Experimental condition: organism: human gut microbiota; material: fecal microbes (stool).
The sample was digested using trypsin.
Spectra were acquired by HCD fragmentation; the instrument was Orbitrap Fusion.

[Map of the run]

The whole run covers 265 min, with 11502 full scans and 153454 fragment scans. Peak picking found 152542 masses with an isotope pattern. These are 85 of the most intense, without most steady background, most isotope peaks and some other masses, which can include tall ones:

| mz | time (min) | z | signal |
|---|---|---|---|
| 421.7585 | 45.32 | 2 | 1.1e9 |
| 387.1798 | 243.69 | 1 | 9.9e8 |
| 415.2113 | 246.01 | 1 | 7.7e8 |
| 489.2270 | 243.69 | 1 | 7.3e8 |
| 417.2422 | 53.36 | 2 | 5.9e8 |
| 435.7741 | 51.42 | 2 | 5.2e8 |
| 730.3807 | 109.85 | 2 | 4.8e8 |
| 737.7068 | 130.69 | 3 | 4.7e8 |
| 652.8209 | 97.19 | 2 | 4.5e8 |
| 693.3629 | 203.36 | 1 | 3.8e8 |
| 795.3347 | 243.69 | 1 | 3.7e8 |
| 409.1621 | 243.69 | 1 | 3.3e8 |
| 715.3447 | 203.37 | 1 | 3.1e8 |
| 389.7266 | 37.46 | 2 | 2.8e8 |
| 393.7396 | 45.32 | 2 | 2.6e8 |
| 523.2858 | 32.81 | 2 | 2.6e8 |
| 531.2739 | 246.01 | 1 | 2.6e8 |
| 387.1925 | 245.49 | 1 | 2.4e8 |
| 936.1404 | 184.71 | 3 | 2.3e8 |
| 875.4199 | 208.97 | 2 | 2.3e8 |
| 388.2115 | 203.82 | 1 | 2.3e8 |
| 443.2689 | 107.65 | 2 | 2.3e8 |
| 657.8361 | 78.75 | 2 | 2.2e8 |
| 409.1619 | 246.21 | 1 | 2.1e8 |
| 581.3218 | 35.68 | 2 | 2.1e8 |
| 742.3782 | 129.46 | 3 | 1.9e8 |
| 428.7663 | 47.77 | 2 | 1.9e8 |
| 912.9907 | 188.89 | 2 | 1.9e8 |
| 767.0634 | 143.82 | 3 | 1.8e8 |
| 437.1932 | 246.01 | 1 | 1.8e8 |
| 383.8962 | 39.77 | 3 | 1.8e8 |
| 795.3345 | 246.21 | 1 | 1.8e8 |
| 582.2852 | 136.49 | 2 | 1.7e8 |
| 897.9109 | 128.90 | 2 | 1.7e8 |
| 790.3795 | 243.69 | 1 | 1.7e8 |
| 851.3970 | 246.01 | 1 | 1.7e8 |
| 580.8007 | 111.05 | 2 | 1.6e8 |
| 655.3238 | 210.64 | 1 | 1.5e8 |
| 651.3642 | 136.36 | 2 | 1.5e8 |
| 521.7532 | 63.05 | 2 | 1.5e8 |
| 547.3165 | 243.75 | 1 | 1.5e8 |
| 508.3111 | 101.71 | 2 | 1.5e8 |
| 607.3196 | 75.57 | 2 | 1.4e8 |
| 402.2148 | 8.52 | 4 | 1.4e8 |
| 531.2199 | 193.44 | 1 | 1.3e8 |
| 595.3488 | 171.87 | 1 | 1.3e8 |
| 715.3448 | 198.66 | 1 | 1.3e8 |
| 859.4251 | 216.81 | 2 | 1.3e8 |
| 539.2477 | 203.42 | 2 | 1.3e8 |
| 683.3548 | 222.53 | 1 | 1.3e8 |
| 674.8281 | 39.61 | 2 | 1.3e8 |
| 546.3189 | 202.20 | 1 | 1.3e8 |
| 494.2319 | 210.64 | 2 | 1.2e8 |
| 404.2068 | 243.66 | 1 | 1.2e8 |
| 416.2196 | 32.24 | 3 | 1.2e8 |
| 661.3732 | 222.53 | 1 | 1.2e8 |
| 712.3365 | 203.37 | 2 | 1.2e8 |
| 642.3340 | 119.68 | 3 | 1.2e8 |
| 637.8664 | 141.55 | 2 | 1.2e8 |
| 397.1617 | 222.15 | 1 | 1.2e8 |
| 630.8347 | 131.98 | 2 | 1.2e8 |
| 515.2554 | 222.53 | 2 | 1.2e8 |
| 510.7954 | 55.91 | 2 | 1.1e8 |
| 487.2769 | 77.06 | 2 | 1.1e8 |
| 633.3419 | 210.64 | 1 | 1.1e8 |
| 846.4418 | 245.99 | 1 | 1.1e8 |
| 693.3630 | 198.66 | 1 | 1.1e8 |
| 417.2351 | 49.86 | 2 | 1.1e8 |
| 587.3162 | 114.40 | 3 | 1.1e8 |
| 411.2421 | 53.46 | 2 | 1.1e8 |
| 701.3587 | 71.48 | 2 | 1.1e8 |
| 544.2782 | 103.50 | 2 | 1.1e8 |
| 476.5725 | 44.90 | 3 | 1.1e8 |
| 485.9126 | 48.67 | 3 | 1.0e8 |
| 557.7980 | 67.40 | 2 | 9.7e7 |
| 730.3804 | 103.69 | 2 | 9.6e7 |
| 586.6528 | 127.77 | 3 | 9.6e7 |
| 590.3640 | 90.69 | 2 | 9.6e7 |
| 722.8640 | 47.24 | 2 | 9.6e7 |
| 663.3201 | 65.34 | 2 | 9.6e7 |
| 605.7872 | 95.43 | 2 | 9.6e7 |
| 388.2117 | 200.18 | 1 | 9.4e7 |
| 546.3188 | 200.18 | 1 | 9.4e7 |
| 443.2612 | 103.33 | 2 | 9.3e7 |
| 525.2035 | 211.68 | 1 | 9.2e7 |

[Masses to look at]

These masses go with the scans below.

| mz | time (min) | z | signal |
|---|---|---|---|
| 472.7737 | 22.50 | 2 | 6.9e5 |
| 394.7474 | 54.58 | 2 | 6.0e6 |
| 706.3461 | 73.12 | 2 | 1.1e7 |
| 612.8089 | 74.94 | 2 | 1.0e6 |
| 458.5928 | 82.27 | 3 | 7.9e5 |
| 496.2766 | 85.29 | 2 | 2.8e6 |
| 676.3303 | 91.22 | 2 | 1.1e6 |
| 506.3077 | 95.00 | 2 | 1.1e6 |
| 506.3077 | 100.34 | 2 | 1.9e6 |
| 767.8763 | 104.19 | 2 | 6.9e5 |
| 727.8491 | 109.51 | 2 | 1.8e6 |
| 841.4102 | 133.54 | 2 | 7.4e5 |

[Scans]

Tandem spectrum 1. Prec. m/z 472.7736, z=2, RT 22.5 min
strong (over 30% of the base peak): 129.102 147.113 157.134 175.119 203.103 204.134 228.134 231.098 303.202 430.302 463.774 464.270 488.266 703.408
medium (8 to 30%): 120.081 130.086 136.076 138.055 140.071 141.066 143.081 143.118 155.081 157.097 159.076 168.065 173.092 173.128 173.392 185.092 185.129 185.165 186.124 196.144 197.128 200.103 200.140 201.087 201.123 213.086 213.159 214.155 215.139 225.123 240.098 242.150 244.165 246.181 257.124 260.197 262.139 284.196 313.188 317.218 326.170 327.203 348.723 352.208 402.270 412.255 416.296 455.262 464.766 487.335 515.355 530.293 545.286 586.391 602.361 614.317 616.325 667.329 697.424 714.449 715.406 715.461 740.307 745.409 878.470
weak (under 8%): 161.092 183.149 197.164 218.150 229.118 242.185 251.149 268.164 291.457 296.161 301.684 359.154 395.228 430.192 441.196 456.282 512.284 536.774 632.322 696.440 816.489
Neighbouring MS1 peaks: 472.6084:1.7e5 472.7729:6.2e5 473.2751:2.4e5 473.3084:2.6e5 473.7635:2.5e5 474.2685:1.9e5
Interpretation: TEQAIVVGK
ID confidence: 99%
Marked peaks:
y1 +K 147.113
y2 +G 204.134
y3 +V 303.202
y4 +V 402.270
y5 +I 515.355
y6 +A 586.391
y7 +Q 714.449
b2 +TE 231.098
b3 +Q 359.154
b4 +A 430.192
y1-H2O 129.102
y1-NH3 130.086
y2-H2O 186.124
y7-NH3 697.424
b2-H2O 213.086
a2 203.103
parent-H2O²⁺ 463.774
internal-AIV 284.196
internal-QAI 313.188
internal-QAIV 412.255

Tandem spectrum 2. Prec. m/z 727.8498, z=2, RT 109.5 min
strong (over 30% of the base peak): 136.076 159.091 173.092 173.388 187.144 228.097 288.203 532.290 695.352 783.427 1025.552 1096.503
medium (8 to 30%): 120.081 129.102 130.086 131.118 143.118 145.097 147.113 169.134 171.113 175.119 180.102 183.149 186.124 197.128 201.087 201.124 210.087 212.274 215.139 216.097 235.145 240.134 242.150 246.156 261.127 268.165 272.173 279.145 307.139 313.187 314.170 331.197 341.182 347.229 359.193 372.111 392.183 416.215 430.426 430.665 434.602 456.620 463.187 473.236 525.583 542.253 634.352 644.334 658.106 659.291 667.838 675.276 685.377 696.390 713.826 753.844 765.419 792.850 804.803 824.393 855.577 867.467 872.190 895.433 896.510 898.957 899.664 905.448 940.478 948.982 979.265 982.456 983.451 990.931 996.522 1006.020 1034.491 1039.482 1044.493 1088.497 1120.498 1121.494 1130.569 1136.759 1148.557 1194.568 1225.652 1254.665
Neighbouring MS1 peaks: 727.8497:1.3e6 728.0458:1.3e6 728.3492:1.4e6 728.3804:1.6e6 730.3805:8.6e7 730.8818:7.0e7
Interpretation: [+43.0058]-TTLGGSAEYPYPR
ID confidence: 90%
Marked peaks:
y1 +R 175.119
y2 +P 272.173
y4 +PY 532.290
y5 +Y 695.352
y6 +E 824.393
y7 +A 895.433
y8 +S 982.456
y9 +G 1039.482
y10 +G 1096.503
b3 +[+43.0058]-TTL 359.193
b4 +G 416.215
b5 +G 473.236
b2-H2O 228.097
b3-H2O 341.182
b6-H2O 542.253
a3 331.197
internal-GSA 216.097
imm. Y 136.076
y8 M+1 983.451

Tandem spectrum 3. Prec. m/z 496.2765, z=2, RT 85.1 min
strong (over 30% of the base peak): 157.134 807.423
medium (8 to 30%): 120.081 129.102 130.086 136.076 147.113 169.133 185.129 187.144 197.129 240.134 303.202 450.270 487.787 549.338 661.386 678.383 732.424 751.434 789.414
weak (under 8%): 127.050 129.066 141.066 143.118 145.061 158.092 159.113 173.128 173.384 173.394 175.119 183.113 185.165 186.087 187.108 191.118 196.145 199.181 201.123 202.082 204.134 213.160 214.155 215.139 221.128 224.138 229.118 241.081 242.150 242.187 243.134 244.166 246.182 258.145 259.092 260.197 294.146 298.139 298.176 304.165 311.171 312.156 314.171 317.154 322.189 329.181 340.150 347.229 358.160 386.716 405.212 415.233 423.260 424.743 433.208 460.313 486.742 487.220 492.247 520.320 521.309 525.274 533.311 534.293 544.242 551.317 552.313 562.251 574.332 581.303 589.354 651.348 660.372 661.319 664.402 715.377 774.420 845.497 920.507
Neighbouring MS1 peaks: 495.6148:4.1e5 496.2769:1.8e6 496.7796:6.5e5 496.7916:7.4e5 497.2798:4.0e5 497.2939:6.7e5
Interpretation: AIEEVFGVK
ID confidence: 99%
Marked peaks:
y1 +K 147.113
y2 +V 246.182
y3 +G 303.202
y4 +F 450.270
y5 +V 549.338
y6 +E 678.383
y7 +E 807.423
y8 +I 920.507
b2 +AI 185.129
b3 +E 314.171
y1-H2O 129.102
y1-NH3 130.086
y6-H2O 660.372
y7-H2O 789.414
a2 157.134
internal-EV-CO 201.123
internal-IE-CO 215.139
internal-EV 229.118
internal-EE-H2O 241.081
internal-IE 243.134
internal-EE 259.092
internal-VFG 304.165
internal-EEV-H2O 340.150
internal-EEV 358.160
internal-EVFG 433.208
imm. F 120.081

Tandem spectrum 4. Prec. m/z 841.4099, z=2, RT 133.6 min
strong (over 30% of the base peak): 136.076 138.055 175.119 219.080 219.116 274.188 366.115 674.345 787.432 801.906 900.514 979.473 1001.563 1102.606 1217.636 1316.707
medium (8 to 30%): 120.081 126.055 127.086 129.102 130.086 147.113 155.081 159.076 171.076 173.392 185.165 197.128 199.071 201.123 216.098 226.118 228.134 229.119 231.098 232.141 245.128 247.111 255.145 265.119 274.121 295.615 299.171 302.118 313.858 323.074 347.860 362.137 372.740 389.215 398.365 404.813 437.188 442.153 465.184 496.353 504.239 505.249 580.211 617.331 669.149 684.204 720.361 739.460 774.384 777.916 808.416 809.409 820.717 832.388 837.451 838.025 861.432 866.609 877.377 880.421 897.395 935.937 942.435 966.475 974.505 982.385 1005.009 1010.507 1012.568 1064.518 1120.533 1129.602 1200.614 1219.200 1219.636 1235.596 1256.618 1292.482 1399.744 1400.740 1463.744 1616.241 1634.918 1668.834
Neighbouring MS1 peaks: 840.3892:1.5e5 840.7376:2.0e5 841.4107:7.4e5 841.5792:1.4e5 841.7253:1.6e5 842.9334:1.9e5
Interpretation: AM[+15.9949]M[+15.9949]VDTTILGLDDVR
ID confidence: 99%
Marked peaks:
y1 +R 175.119
y2 +V 274.188
y3 +D 389.215
y4 +D 504.239
y5 +L 617.331
y6 +G 674.345
y7 +L 787.432
y8 +I 900.514
y9 +T 1001.563
y10 +T 1102.606
y11 +D 1217.636
y12 +V 1316.707
y13 +M[+15.9949] 1463.744
b2 +AM[+15.9949] 219.080
b3 +M[+15.9949] 366.115
b4 +V 465.184
b5 +D 580.211
y11-NH3 1200.614
y13-CH4SO 1399.744
b2-CH4SO 155.081
b3-CH4SO 302.118
b8-H2O 877.377
a4 437.188
parent-CH4SO²⁺ 809.409
internal-LD-CO 201.123
internal-M[+15.9949]V-CO 219.116
internal-LD 229.119
internal-M[+15.9949]V 247.111
internal-M[+15.9949]VD 362.137
y13-CH4SO M+1 1400.740

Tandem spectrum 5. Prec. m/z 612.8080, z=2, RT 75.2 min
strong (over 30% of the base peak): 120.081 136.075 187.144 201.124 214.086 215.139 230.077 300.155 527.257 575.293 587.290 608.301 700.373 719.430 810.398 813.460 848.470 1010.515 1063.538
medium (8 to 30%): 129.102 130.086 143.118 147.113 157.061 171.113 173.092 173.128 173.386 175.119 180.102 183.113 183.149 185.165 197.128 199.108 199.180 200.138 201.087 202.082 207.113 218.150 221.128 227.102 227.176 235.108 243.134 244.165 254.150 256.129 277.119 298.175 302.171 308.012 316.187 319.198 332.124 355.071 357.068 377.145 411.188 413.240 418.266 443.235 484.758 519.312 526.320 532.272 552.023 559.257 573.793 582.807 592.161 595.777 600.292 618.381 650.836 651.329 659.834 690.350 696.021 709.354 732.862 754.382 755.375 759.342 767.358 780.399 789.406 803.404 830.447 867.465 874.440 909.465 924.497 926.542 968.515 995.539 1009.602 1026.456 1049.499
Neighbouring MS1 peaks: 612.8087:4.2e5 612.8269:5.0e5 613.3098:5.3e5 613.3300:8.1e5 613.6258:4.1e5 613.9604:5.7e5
Interpretation: DNFETVTVTAK
ID confidence: 99%
Marked peaks:
y1 +K 147.113
y2 +A 218.150
y3 +T 319.198
y4 +V 418.266
y5 +T 519.312
y6 +V 618.381
y7 +T 719.430
y8 +E 848.470
y9 +F 995.539
b2 +DN 230.077
b3 +F 377.145
y1-H2O 129.102
y1-NH3 130.086
y2-H2O 200.138
y2-NH3 201.124
y3-NH3 302.171
a2 202.082
imm. F 120.081

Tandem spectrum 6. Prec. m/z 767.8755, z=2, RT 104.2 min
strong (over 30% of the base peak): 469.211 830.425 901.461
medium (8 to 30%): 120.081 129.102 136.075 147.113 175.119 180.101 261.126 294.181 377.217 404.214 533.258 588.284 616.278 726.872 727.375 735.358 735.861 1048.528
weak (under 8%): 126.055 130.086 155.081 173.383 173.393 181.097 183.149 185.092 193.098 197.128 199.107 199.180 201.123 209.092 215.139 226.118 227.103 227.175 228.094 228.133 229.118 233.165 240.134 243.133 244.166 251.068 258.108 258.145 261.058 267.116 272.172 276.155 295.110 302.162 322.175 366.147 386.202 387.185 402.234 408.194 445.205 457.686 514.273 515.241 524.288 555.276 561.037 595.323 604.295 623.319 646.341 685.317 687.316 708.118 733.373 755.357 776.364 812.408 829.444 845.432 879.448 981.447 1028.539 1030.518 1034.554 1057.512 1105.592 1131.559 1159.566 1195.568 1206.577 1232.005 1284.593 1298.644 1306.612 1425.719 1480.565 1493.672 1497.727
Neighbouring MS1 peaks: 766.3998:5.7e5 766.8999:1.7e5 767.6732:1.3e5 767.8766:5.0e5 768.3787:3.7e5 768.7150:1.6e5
Interpretation: EPIM[+15.9949]FAPSLEQEK
ID confidence: 99%
Marked peaks:
y1 +K 147.113
y2 +E 276.155
y3 +Q 404.214
y4 +E 533.258
y5 +L 646.341
y6 +S 733.373
y7 +P 830.425
y8 +A 901.461
y9 +F 1048.528
y10 +M[+15.9949] 1195.568
b2 +EP 227.103
y1-H2O 129.102
y1-NH3 130.086
y2-H2O 258.145
y3-H2O 386.202
y3-NH3 387.185
y4-H2O 515.241
y7-H2O 812.408
y9-H2O 1030.518
b2-H2O 209.092
b3-H2O 322.175
b4-H2O 469.211
b5-H2O 616.278
b6-H2O 687.316
a2 199.107
internal-PS 185.092
internal-SL 201.123
internal-LE-CO 215.139
internal-LE 243.133
internal-EQ 258.108
internal-IM[+15.9949] 261.126
internal-M[+15.9949]F-CO 267.116
internal-M[+15.9949]F 295.110
internal-M[+15.9949]FA 366.147
internal-IM[+15.9949]F 408.194
internal-PSLEQ 555.276
imm. F 120.081

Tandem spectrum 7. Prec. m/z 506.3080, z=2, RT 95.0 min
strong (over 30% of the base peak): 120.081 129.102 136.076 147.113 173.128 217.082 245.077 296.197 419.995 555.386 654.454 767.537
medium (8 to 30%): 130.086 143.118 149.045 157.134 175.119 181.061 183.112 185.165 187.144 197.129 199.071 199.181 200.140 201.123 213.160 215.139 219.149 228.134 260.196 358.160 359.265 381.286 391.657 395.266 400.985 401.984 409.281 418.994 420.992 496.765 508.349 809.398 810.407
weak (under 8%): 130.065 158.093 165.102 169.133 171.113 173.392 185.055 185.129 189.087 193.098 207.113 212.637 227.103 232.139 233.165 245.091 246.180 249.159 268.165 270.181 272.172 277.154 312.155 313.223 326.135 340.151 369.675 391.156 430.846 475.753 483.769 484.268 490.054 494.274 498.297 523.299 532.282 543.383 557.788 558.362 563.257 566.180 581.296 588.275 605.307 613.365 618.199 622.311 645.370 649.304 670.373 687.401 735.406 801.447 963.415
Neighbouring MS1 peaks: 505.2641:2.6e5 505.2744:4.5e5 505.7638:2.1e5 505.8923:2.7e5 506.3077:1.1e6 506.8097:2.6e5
Interpretation: DEIVPVVIK
ID confidence: 99%
Marked peaks:
y1 +K 147.113
y2 +I 260.196
y3 +V 359.265
y5 +PV 555.386
y6 +V 654.454
y7 +I 767.537
b2 +DE 245.077
b3 +I 358.160
y1-H2O 129.102
y1-NH3 130.086
b3-H2O 340.151
a2 217.082
internal-VPV 296.197
internal-VPVV 395.266
internal-IVPV 409.281

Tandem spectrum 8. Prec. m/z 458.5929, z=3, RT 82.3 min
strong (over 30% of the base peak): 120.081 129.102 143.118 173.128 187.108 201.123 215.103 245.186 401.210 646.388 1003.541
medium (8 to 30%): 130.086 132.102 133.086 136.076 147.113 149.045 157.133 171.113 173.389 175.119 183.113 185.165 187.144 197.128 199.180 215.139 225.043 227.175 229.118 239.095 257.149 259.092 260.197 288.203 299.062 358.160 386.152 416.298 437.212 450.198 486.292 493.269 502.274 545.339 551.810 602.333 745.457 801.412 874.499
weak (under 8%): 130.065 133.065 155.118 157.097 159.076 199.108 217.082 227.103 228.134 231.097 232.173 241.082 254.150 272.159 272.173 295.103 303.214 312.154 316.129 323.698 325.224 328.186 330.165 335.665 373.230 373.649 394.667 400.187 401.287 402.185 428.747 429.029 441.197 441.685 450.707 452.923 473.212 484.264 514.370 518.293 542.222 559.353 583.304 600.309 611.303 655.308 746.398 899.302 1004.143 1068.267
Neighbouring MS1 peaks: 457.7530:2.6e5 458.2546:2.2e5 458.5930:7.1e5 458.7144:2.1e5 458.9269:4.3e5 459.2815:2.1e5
Interpretation: GLTVEEVTELRK
ID confidence: 99%
Marked peaks:
y1 +K 147.113
y2 +R 303.214
y3 +L 416.298
y4 +E 545.339
y5 +T 646.388
y5²⁺ 323.698
y6 +V 745.457
y6²⁺ 373.230
y7 +E 874.499
y8 +E 1003.541
y8²⁺ 502.274
y9²⁺ +V 551.810
y10²⁺ +T 602.333
b2 +GL 171.113
b3 +T 272.159
y1-H2O 129.102
y1-NH3 130.086
y7-H2O²⁺ 428.747
y8-H2O²⁺ 493.269
b3-H2O 254.150
b6-H2O 611.303
a2 143.118
internal-TVE-H2O 312.154
internal-TVE 330.165
internal-VEE 358.160

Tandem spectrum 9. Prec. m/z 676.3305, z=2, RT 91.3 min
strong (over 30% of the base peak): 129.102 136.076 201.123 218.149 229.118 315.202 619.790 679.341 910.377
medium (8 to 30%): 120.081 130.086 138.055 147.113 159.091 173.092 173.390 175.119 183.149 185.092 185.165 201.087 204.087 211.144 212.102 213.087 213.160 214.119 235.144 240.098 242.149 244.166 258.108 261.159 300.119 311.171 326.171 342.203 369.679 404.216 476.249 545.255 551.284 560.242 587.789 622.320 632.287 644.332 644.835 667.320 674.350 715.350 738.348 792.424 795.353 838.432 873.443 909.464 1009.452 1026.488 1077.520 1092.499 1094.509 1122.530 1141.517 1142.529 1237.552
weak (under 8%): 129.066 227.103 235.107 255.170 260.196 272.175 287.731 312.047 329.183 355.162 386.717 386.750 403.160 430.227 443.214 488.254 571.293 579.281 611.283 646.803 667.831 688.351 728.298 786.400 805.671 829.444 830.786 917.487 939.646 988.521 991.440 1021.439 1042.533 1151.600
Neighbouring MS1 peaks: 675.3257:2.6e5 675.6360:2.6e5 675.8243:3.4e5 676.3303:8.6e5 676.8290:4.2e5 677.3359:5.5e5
Interpretation: IDIVDYSDDPAK selected as M+1
ID confidence: 90%
Marked peaks:
y1 +K 147.113
y2 +A 218.149
y3 +P 315.202
y4 +D 430.227
y5 +D 545.255
y6 +S 632.287
y7 +Y 795.353
y8 +D 910.377
y9 +V 1009.452
y10 +I 1122.530
y11 +D 1237.552
b2 +ID 229.118
b3 +I 342.203
y1-H2O 129.102
y1-NH3 130.086
y9-H2O 991.440
a2 201.123
internal-DIVD 443.214
imm. Y 136.076

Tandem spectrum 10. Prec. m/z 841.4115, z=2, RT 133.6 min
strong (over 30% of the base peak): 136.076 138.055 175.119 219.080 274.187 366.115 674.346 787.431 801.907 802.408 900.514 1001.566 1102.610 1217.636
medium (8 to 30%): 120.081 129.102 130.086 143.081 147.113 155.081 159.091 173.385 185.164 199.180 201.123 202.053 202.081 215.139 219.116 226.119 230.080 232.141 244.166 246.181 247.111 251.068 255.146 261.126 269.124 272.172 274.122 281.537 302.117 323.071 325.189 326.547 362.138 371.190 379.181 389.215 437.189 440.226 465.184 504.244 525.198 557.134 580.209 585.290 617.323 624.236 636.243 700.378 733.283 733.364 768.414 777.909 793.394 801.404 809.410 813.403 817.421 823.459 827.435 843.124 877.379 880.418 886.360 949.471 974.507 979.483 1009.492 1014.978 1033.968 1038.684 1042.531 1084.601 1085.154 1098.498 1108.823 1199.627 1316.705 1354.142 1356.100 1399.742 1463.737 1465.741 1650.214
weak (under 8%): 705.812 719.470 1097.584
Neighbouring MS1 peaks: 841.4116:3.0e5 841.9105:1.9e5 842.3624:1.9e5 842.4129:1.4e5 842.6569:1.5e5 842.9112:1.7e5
The same precursor as scan 4 and at about the same time. Shared peaks include scan 4's y6, y7, y8, y9, y10, y11, y12 and y13.
Interpretation: AM[+15.9949]M[+15.9949]VDTTILGLDDVR
ID confidence: 99%
Marked peaks:
y1 +R 175.119
y2 +V 274.187
y3 +D 389.215
y4 +D 504.244
y5 +L 617.323
y6 +G 674.346
y7 +L 787.431
y8 +I 900.514
y9 +T 1001.566
y10 +T 1102.610
y11 +D 1217.636
y12 +V 1316.705
y13 +M[+15.9949] 1463.737
b2 +AM[+15.9949] 219.080
b3 +M[+15.9949] 366.115
b4 +V 465.184
b5 +D 580.209
y10-H2O 1084.601
y11-H2O 1199.627
y13-CH4SO 1399.742
b2-CH4SO 155.081
b3-CH4SO 302.117
b8-H2O 877.379
a4 437.189
parent-CH4SO²⁺ 809.410
internal-TI 215.139
internal-M[+15.9949]V-CO 219.116
internal-M[+15.9949]V 247.111
internal-M[+15.9949]VD 362.138

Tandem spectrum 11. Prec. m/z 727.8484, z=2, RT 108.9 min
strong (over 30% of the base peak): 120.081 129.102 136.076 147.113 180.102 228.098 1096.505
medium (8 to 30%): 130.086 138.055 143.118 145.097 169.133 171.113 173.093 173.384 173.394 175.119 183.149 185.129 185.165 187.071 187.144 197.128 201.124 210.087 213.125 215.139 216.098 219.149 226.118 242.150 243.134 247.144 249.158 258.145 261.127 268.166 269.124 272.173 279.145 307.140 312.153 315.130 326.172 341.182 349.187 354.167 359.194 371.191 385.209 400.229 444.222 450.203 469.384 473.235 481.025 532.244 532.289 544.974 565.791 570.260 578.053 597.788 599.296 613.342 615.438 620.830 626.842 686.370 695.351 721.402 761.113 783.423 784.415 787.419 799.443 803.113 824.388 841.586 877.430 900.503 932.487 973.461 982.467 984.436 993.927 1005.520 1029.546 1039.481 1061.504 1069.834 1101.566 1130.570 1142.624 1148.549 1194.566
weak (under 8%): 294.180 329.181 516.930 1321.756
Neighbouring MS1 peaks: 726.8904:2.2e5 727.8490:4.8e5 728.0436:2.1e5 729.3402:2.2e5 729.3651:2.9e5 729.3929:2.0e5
Same precursor as scan 2. The peaks in common include scan 2's y1, y2, y4, y5, y6, y8, y9 and y10.
Interpretation: [+43.0058]-TTLGGSAEYPYPR
ID confidence: 90%
Marked peaks:
y1 +R 175.119
y2 +P 272.173
y4 +PY 532.289
y5 +Y 695.351
y6 +E 824.388
y8 +SA 982.467
y9 +G 1039.481
y10 +G 1096.505
b3 +[+43.0058]-TTL 359.194
b5 +GG 473.235
y7-H2O 877.430
b2-H2O 228.098
b3-H2O 341.182
imm. Y 136.076

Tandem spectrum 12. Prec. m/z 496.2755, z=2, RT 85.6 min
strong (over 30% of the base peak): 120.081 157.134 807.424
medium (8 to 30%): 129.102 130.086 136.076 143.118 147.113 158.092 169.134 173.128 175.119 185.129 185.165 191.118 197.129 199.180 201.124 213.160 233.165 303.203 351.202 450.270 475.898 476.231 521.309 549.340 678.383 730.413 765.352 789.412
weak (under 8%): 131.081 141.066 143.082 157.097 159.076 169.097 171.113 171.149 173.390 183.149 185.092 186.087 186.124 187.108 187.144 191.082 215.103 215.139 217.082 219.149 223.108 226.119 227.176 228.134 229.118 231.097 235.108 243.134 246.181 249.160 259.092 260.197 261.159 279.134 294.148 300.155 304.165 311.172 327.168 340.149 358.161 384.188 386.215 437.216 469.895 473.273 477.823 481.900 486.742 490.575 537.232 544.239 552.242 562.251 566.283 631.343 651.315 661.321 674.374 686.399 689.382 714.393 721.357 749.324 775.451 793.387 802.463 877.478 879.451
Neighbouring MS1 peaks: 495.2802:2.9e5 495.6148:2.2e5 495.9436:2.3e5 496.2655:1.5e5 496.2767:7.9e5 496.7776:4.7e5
The same precursor as scan 3. The peaks in common include that scan's b2, y1, y2, y3, y4, y5, y6 and y7.
Interpretation: AIEEVFGVK
ID confidence: 99%
Marked peaks:
y1 +K 147.113
y2 +V 246.181
y3 +G 303.203
y4 +F 450.270
y5 +V 549.340
y6 +E 678.383
y7 +E 807.424
b2 +AI 185.129
y1-H2O 129.102
y1-NH3 130.086
y7-H2O 789.412
a2 157.134
internal-VFG 304.165
internal-EEV-H2O 340.149
internal-EEV 358.161
imm. F 120.081

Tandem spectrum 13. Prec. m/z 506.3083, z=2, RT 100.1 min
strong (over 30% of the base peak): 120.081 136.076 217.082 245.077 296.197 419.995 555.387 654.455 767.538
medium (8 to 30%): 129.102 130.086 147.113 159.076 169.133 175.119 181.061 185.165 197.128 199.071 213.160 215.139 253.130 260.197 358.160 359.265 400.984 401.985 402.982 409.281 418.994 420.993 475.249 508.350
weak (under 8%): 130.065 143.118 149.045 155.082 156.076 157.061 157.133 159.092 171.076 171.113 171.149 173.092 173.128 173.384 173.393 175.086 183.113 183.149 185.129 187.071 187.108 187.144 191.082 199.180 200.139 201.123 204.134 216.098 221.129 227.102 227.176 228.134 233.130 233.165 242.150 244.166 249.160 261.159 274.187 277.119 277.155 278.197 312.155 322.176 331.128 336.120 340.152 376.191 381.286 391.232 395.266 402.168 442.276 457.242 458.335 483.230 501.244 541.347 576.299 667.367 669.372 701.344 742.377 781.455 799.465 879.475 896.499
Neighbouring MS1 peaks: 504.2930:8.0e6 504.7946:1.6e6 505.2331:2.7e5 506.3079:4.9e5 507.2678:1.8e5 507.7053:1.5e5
The same precursor as scan 7, but 5 min later. Recurring here: that scan's b2, b3, y1, y2, y3, y5, y6 and y7.
Interpretation: DEIVPVVIK
ID confidence: 99%
Marked peaks:
y1 +K 147.113
y2 +I 260.197
y3 +V 359.265
y4 +V 458.335
y5 +P 555.387
y5²⁺ 278.197
y6 +V 654.455
y7 +I 767.538
b2 +DE 245.077
b3 +I 358.160
y1-H2O 129.102
y1-NH3 130.086
b3-H2O 340.152
a2 217.082
internal-VPV 296.197
internal-VPVV 395.266
internal-IVPV 409.281

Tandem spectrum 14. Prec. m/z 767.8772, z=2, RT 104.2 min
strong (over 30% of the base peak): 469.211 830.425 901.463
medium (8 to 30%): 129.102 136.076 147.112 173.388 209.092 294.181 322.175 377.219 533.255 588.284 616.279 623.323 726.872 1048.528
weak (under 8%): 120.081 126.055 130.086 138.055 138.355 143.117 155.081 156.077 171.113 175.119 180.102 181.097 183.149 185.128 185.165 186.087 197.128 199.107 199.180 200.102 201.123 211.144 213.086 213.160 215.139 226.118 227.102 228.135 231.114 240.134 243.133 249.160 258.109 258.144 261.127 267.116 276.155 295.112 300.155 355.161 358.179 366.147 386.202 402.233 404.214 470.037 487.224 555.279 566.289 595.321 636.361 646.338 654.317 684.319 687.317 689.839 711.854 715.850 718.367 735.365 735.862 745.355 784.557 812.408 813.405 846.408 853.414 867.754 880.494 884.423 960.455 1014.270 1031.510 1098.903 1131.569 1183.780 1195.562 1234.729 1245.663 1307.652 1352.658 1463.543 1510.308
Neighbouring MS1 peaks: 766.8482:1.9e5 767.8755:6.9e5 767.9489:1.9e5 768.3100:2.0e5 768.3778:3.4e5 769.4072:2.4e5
Same precursor as scan 6 and at about the same time. Recurring here: scan 6's y2, y3, y4, y5, y7, y8, y9 and y10.
Interpretation: EPIM[+15.9949]FAPSLEQEK
ID confidence: 99%
Marked peaks:
y1 +K 147.112
y2 +E 276.155
y3 +Q 404.214
y4 +E 533.255
y5 +L 646.338
y7 +PS 830.425
y8 +A 901.463
y9 +F 1048.528
y10 +M[+15.9949] 1195.562
b2 +EP 227.102
b4 +IM[+15.9949] 487.224
y1-H2O 129.102
y1-NH3 130.086
y2-H2O 258.144
y3-H2O 386.202
y7-H2O 812.408
y7-NH3 813.405
y9-NH3 1031.510
y10-CH4SO 1131.569
b2-H2O 209.092
b3-H2O 322.175
b4-H2O 469.211
b5-H2O 616.279
b6-H2O 687.317
a2 199.107
internal-PI-CO 183.149
internal-SL 201.123
internal-PI 211.144
internal-LE-CO 215.139
internal-LE 243.133
internal-EQ 258.109
internal-IM[+15.9949] 261.127
internal-M[+15.9949]F-CO 267.116
internal-M[+15.9949]F 295.112
internal-PIM[+15.9949] 358.179
internal-M[+15.9949]FA 366.147
internal-PSLEQ 555.279
internal-PSLEQE 684.319
imm. F 120.081

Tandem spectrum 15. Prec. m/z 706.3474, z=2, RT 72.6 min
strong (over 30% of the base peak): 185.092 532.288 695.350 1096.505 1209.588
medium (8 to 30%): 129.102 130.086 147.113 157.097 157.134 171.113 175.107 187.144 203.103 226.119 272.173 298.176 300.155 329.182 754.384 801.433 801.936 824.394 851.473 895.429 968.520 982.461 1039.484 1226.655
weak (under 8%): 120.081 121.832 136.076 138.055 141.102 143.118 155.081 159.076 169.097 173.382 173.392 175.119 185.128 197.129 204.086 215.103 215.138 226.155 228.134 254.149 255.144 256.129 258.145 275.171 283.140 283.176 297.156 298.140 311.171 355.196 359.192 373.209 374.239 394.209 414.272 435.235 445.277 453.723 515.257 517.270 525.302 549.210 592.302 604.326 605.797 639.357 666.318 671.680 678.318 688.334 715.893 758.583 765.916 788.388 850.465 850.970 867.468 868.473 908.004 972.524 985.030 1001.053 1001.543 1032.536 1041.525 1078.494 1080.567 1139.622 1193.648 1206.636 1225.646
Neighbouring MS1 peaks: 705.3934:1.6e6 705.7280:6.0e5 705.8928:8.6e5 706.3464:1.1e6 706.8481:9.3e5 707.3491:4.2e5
Relative to scan 11, this peptide measures about 43.00 Da lighter. The peaks in common include scan 11's y1, y2, y4, y5, y6, y8, y9 and y10.
Interpretation: TTLGGSAEYPYPR
ID confidence: 99%
Marked peaks:
y1 +R 175.119
y2 +P 272.173
y3 +Y 435.235
y4 +P 532.288
y5 +Y 695.350
y6 +E 824.394
y7 +A 895.429
y8 +S 982.461
y9 +G 1039.484
y10 +G 1096.505
y11 +L 1209.588
b2 +TT 203.103
b4 +LG 373.209
y2-NH3 255.144
y4-NH3 515.257
y5-NH3 678.318
y10-H2O 1078.494
b2-H2O 185.092
b3-H2O 298.176
b4-H2O 355.196
a2 175.107
internal-LG-CO 143.118
internal-SA 159.076
internal-LG 171.113
internal-TL-CO 187.144
internal-TL-H2O 197.129
internal-TL 215.138
internal-LGG 228.134
internal-TLGG 329.182
imm. Y 136.076

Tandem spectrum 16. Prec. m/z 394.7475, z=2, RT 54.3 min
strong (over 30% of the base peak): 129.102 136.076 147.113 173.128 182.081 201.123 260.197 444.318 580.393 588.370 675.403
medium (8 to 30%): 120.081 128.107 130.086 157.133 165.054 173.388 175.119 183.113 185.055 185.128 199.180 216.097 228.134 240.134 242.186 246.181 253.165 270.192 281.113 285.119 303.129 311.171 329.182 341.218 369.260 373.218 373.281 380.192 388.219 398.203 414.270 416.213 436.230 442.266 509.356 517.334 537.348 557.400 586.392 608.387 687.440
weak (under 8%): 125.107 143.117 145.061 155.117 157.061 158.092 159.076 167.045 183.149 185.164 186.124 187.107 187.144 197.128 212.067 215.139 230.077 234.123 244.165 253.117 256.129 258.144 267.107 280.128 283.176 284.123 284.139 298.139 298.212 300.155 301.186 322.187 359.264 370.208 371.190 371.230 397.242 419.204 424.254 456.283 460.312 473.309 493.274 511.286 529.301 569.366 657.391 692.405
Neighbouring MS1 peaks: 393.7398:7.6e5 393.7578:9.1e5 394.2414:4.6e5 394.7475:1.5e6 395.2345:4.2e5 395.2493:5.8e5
Interpretation: ISAGSLLK
ID confidence: 98%
Marked peaks:
y1 +K 147.113
y2 +L 260.197
y3 +L 373.281
y4 +S 460.312
y5 +G 517.334
y6 +A 588.370
y7 +S 675.403
b2 +IS 201.123
b4 +AG 329.182
b5 +S 416.213
b6 +L 529.301
y1-H2O 129.102
y1-NH3 130.086
y2-H2O 242.186
y7-H2O 657.391
b2-H2O 183.113
b4-H2O 311.171
b5-H2O 398.203
b6-H2O 511.286
a2 173.128
a3 244.165
a4 301.186
a5 388.219
internal-SAG 216.097
internal-GSL-H2O 240.134
internal-GSL 258.144
internal-SAGS 303.129
internal-GSLL 371.230

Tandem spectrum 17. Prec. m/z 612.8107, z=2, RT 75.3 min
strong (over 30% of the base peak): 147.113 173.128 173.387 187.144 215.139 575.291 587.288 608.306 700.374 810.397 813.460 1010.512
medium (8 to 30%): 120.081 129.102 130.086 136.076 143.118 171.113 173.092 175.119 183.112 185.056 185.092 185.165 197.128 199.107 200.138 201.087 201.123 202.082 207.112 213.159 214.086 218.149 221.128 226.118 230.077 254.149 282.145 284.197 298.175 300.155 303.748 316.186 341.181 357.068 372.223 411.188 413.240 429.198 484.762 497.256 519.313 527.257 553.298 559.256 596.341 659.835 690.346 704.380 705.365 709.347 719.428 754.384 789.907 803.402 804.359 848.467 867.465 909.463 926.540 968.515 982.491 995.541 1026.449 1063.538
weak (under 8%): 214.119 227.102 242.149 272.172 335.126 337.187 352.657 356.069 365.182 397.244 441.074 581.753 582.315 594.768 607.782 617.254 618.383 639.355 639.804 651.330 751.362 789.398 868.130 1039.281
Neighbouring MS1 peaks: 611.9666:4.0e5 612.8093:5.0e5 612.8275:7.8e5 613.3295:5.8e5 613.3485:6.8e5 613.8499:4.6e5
Same precursor as scan 5 and at about the same time. The peaks in common include that scan's b2, y1, y2, y5, y6, y7, y8 and y9.
Interpretation: DNFETVTVTAK
ID confidence: 90%
Marked peaks:
y1 +K 147.113
y2 +A 218.149
y5 +TVT 519.313
y6 +V 618.383
y7 +T 719.428
y8 +E 848.467
y9 +F 995.541
b2 +DN 230.077
y1-H2O 129.102
y1-NH3 130.086
y2-H2O 200.138
y2-NH3 201.123
a2 202.082
imm. F 120.081

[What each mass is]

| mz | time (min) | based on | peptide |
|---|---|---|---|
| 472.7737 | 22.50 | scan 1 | TEQAIVVGK |
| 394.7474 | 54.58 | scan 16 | ISAGSLLK |
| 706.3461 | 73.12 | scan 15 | TTLGGSAEYPYPR |
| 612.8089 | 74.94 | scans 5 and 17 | DNFETVTVTAK |
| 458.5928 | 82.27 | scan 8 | GLTVEEVTELRK |
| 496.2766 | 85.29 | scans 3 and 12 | AIEEVFGVK |
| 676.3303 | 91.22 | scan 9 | IDIVDYSDDPAK selected as M+1 |
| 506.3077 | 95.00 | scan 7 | DEIVPVVIK |
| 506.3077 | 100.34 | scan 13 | DEIVPVVIK |
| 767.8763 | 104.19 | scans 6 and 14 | EPIM[+15.9949]FAPSLEQEK |
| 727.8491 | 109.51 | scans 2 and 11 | [+43.0058]-TTLGGSAEYPYPR |
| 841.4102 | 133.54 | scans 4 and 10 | AM[+15.9949]M[+15.9949]VDTTILGLDDVR |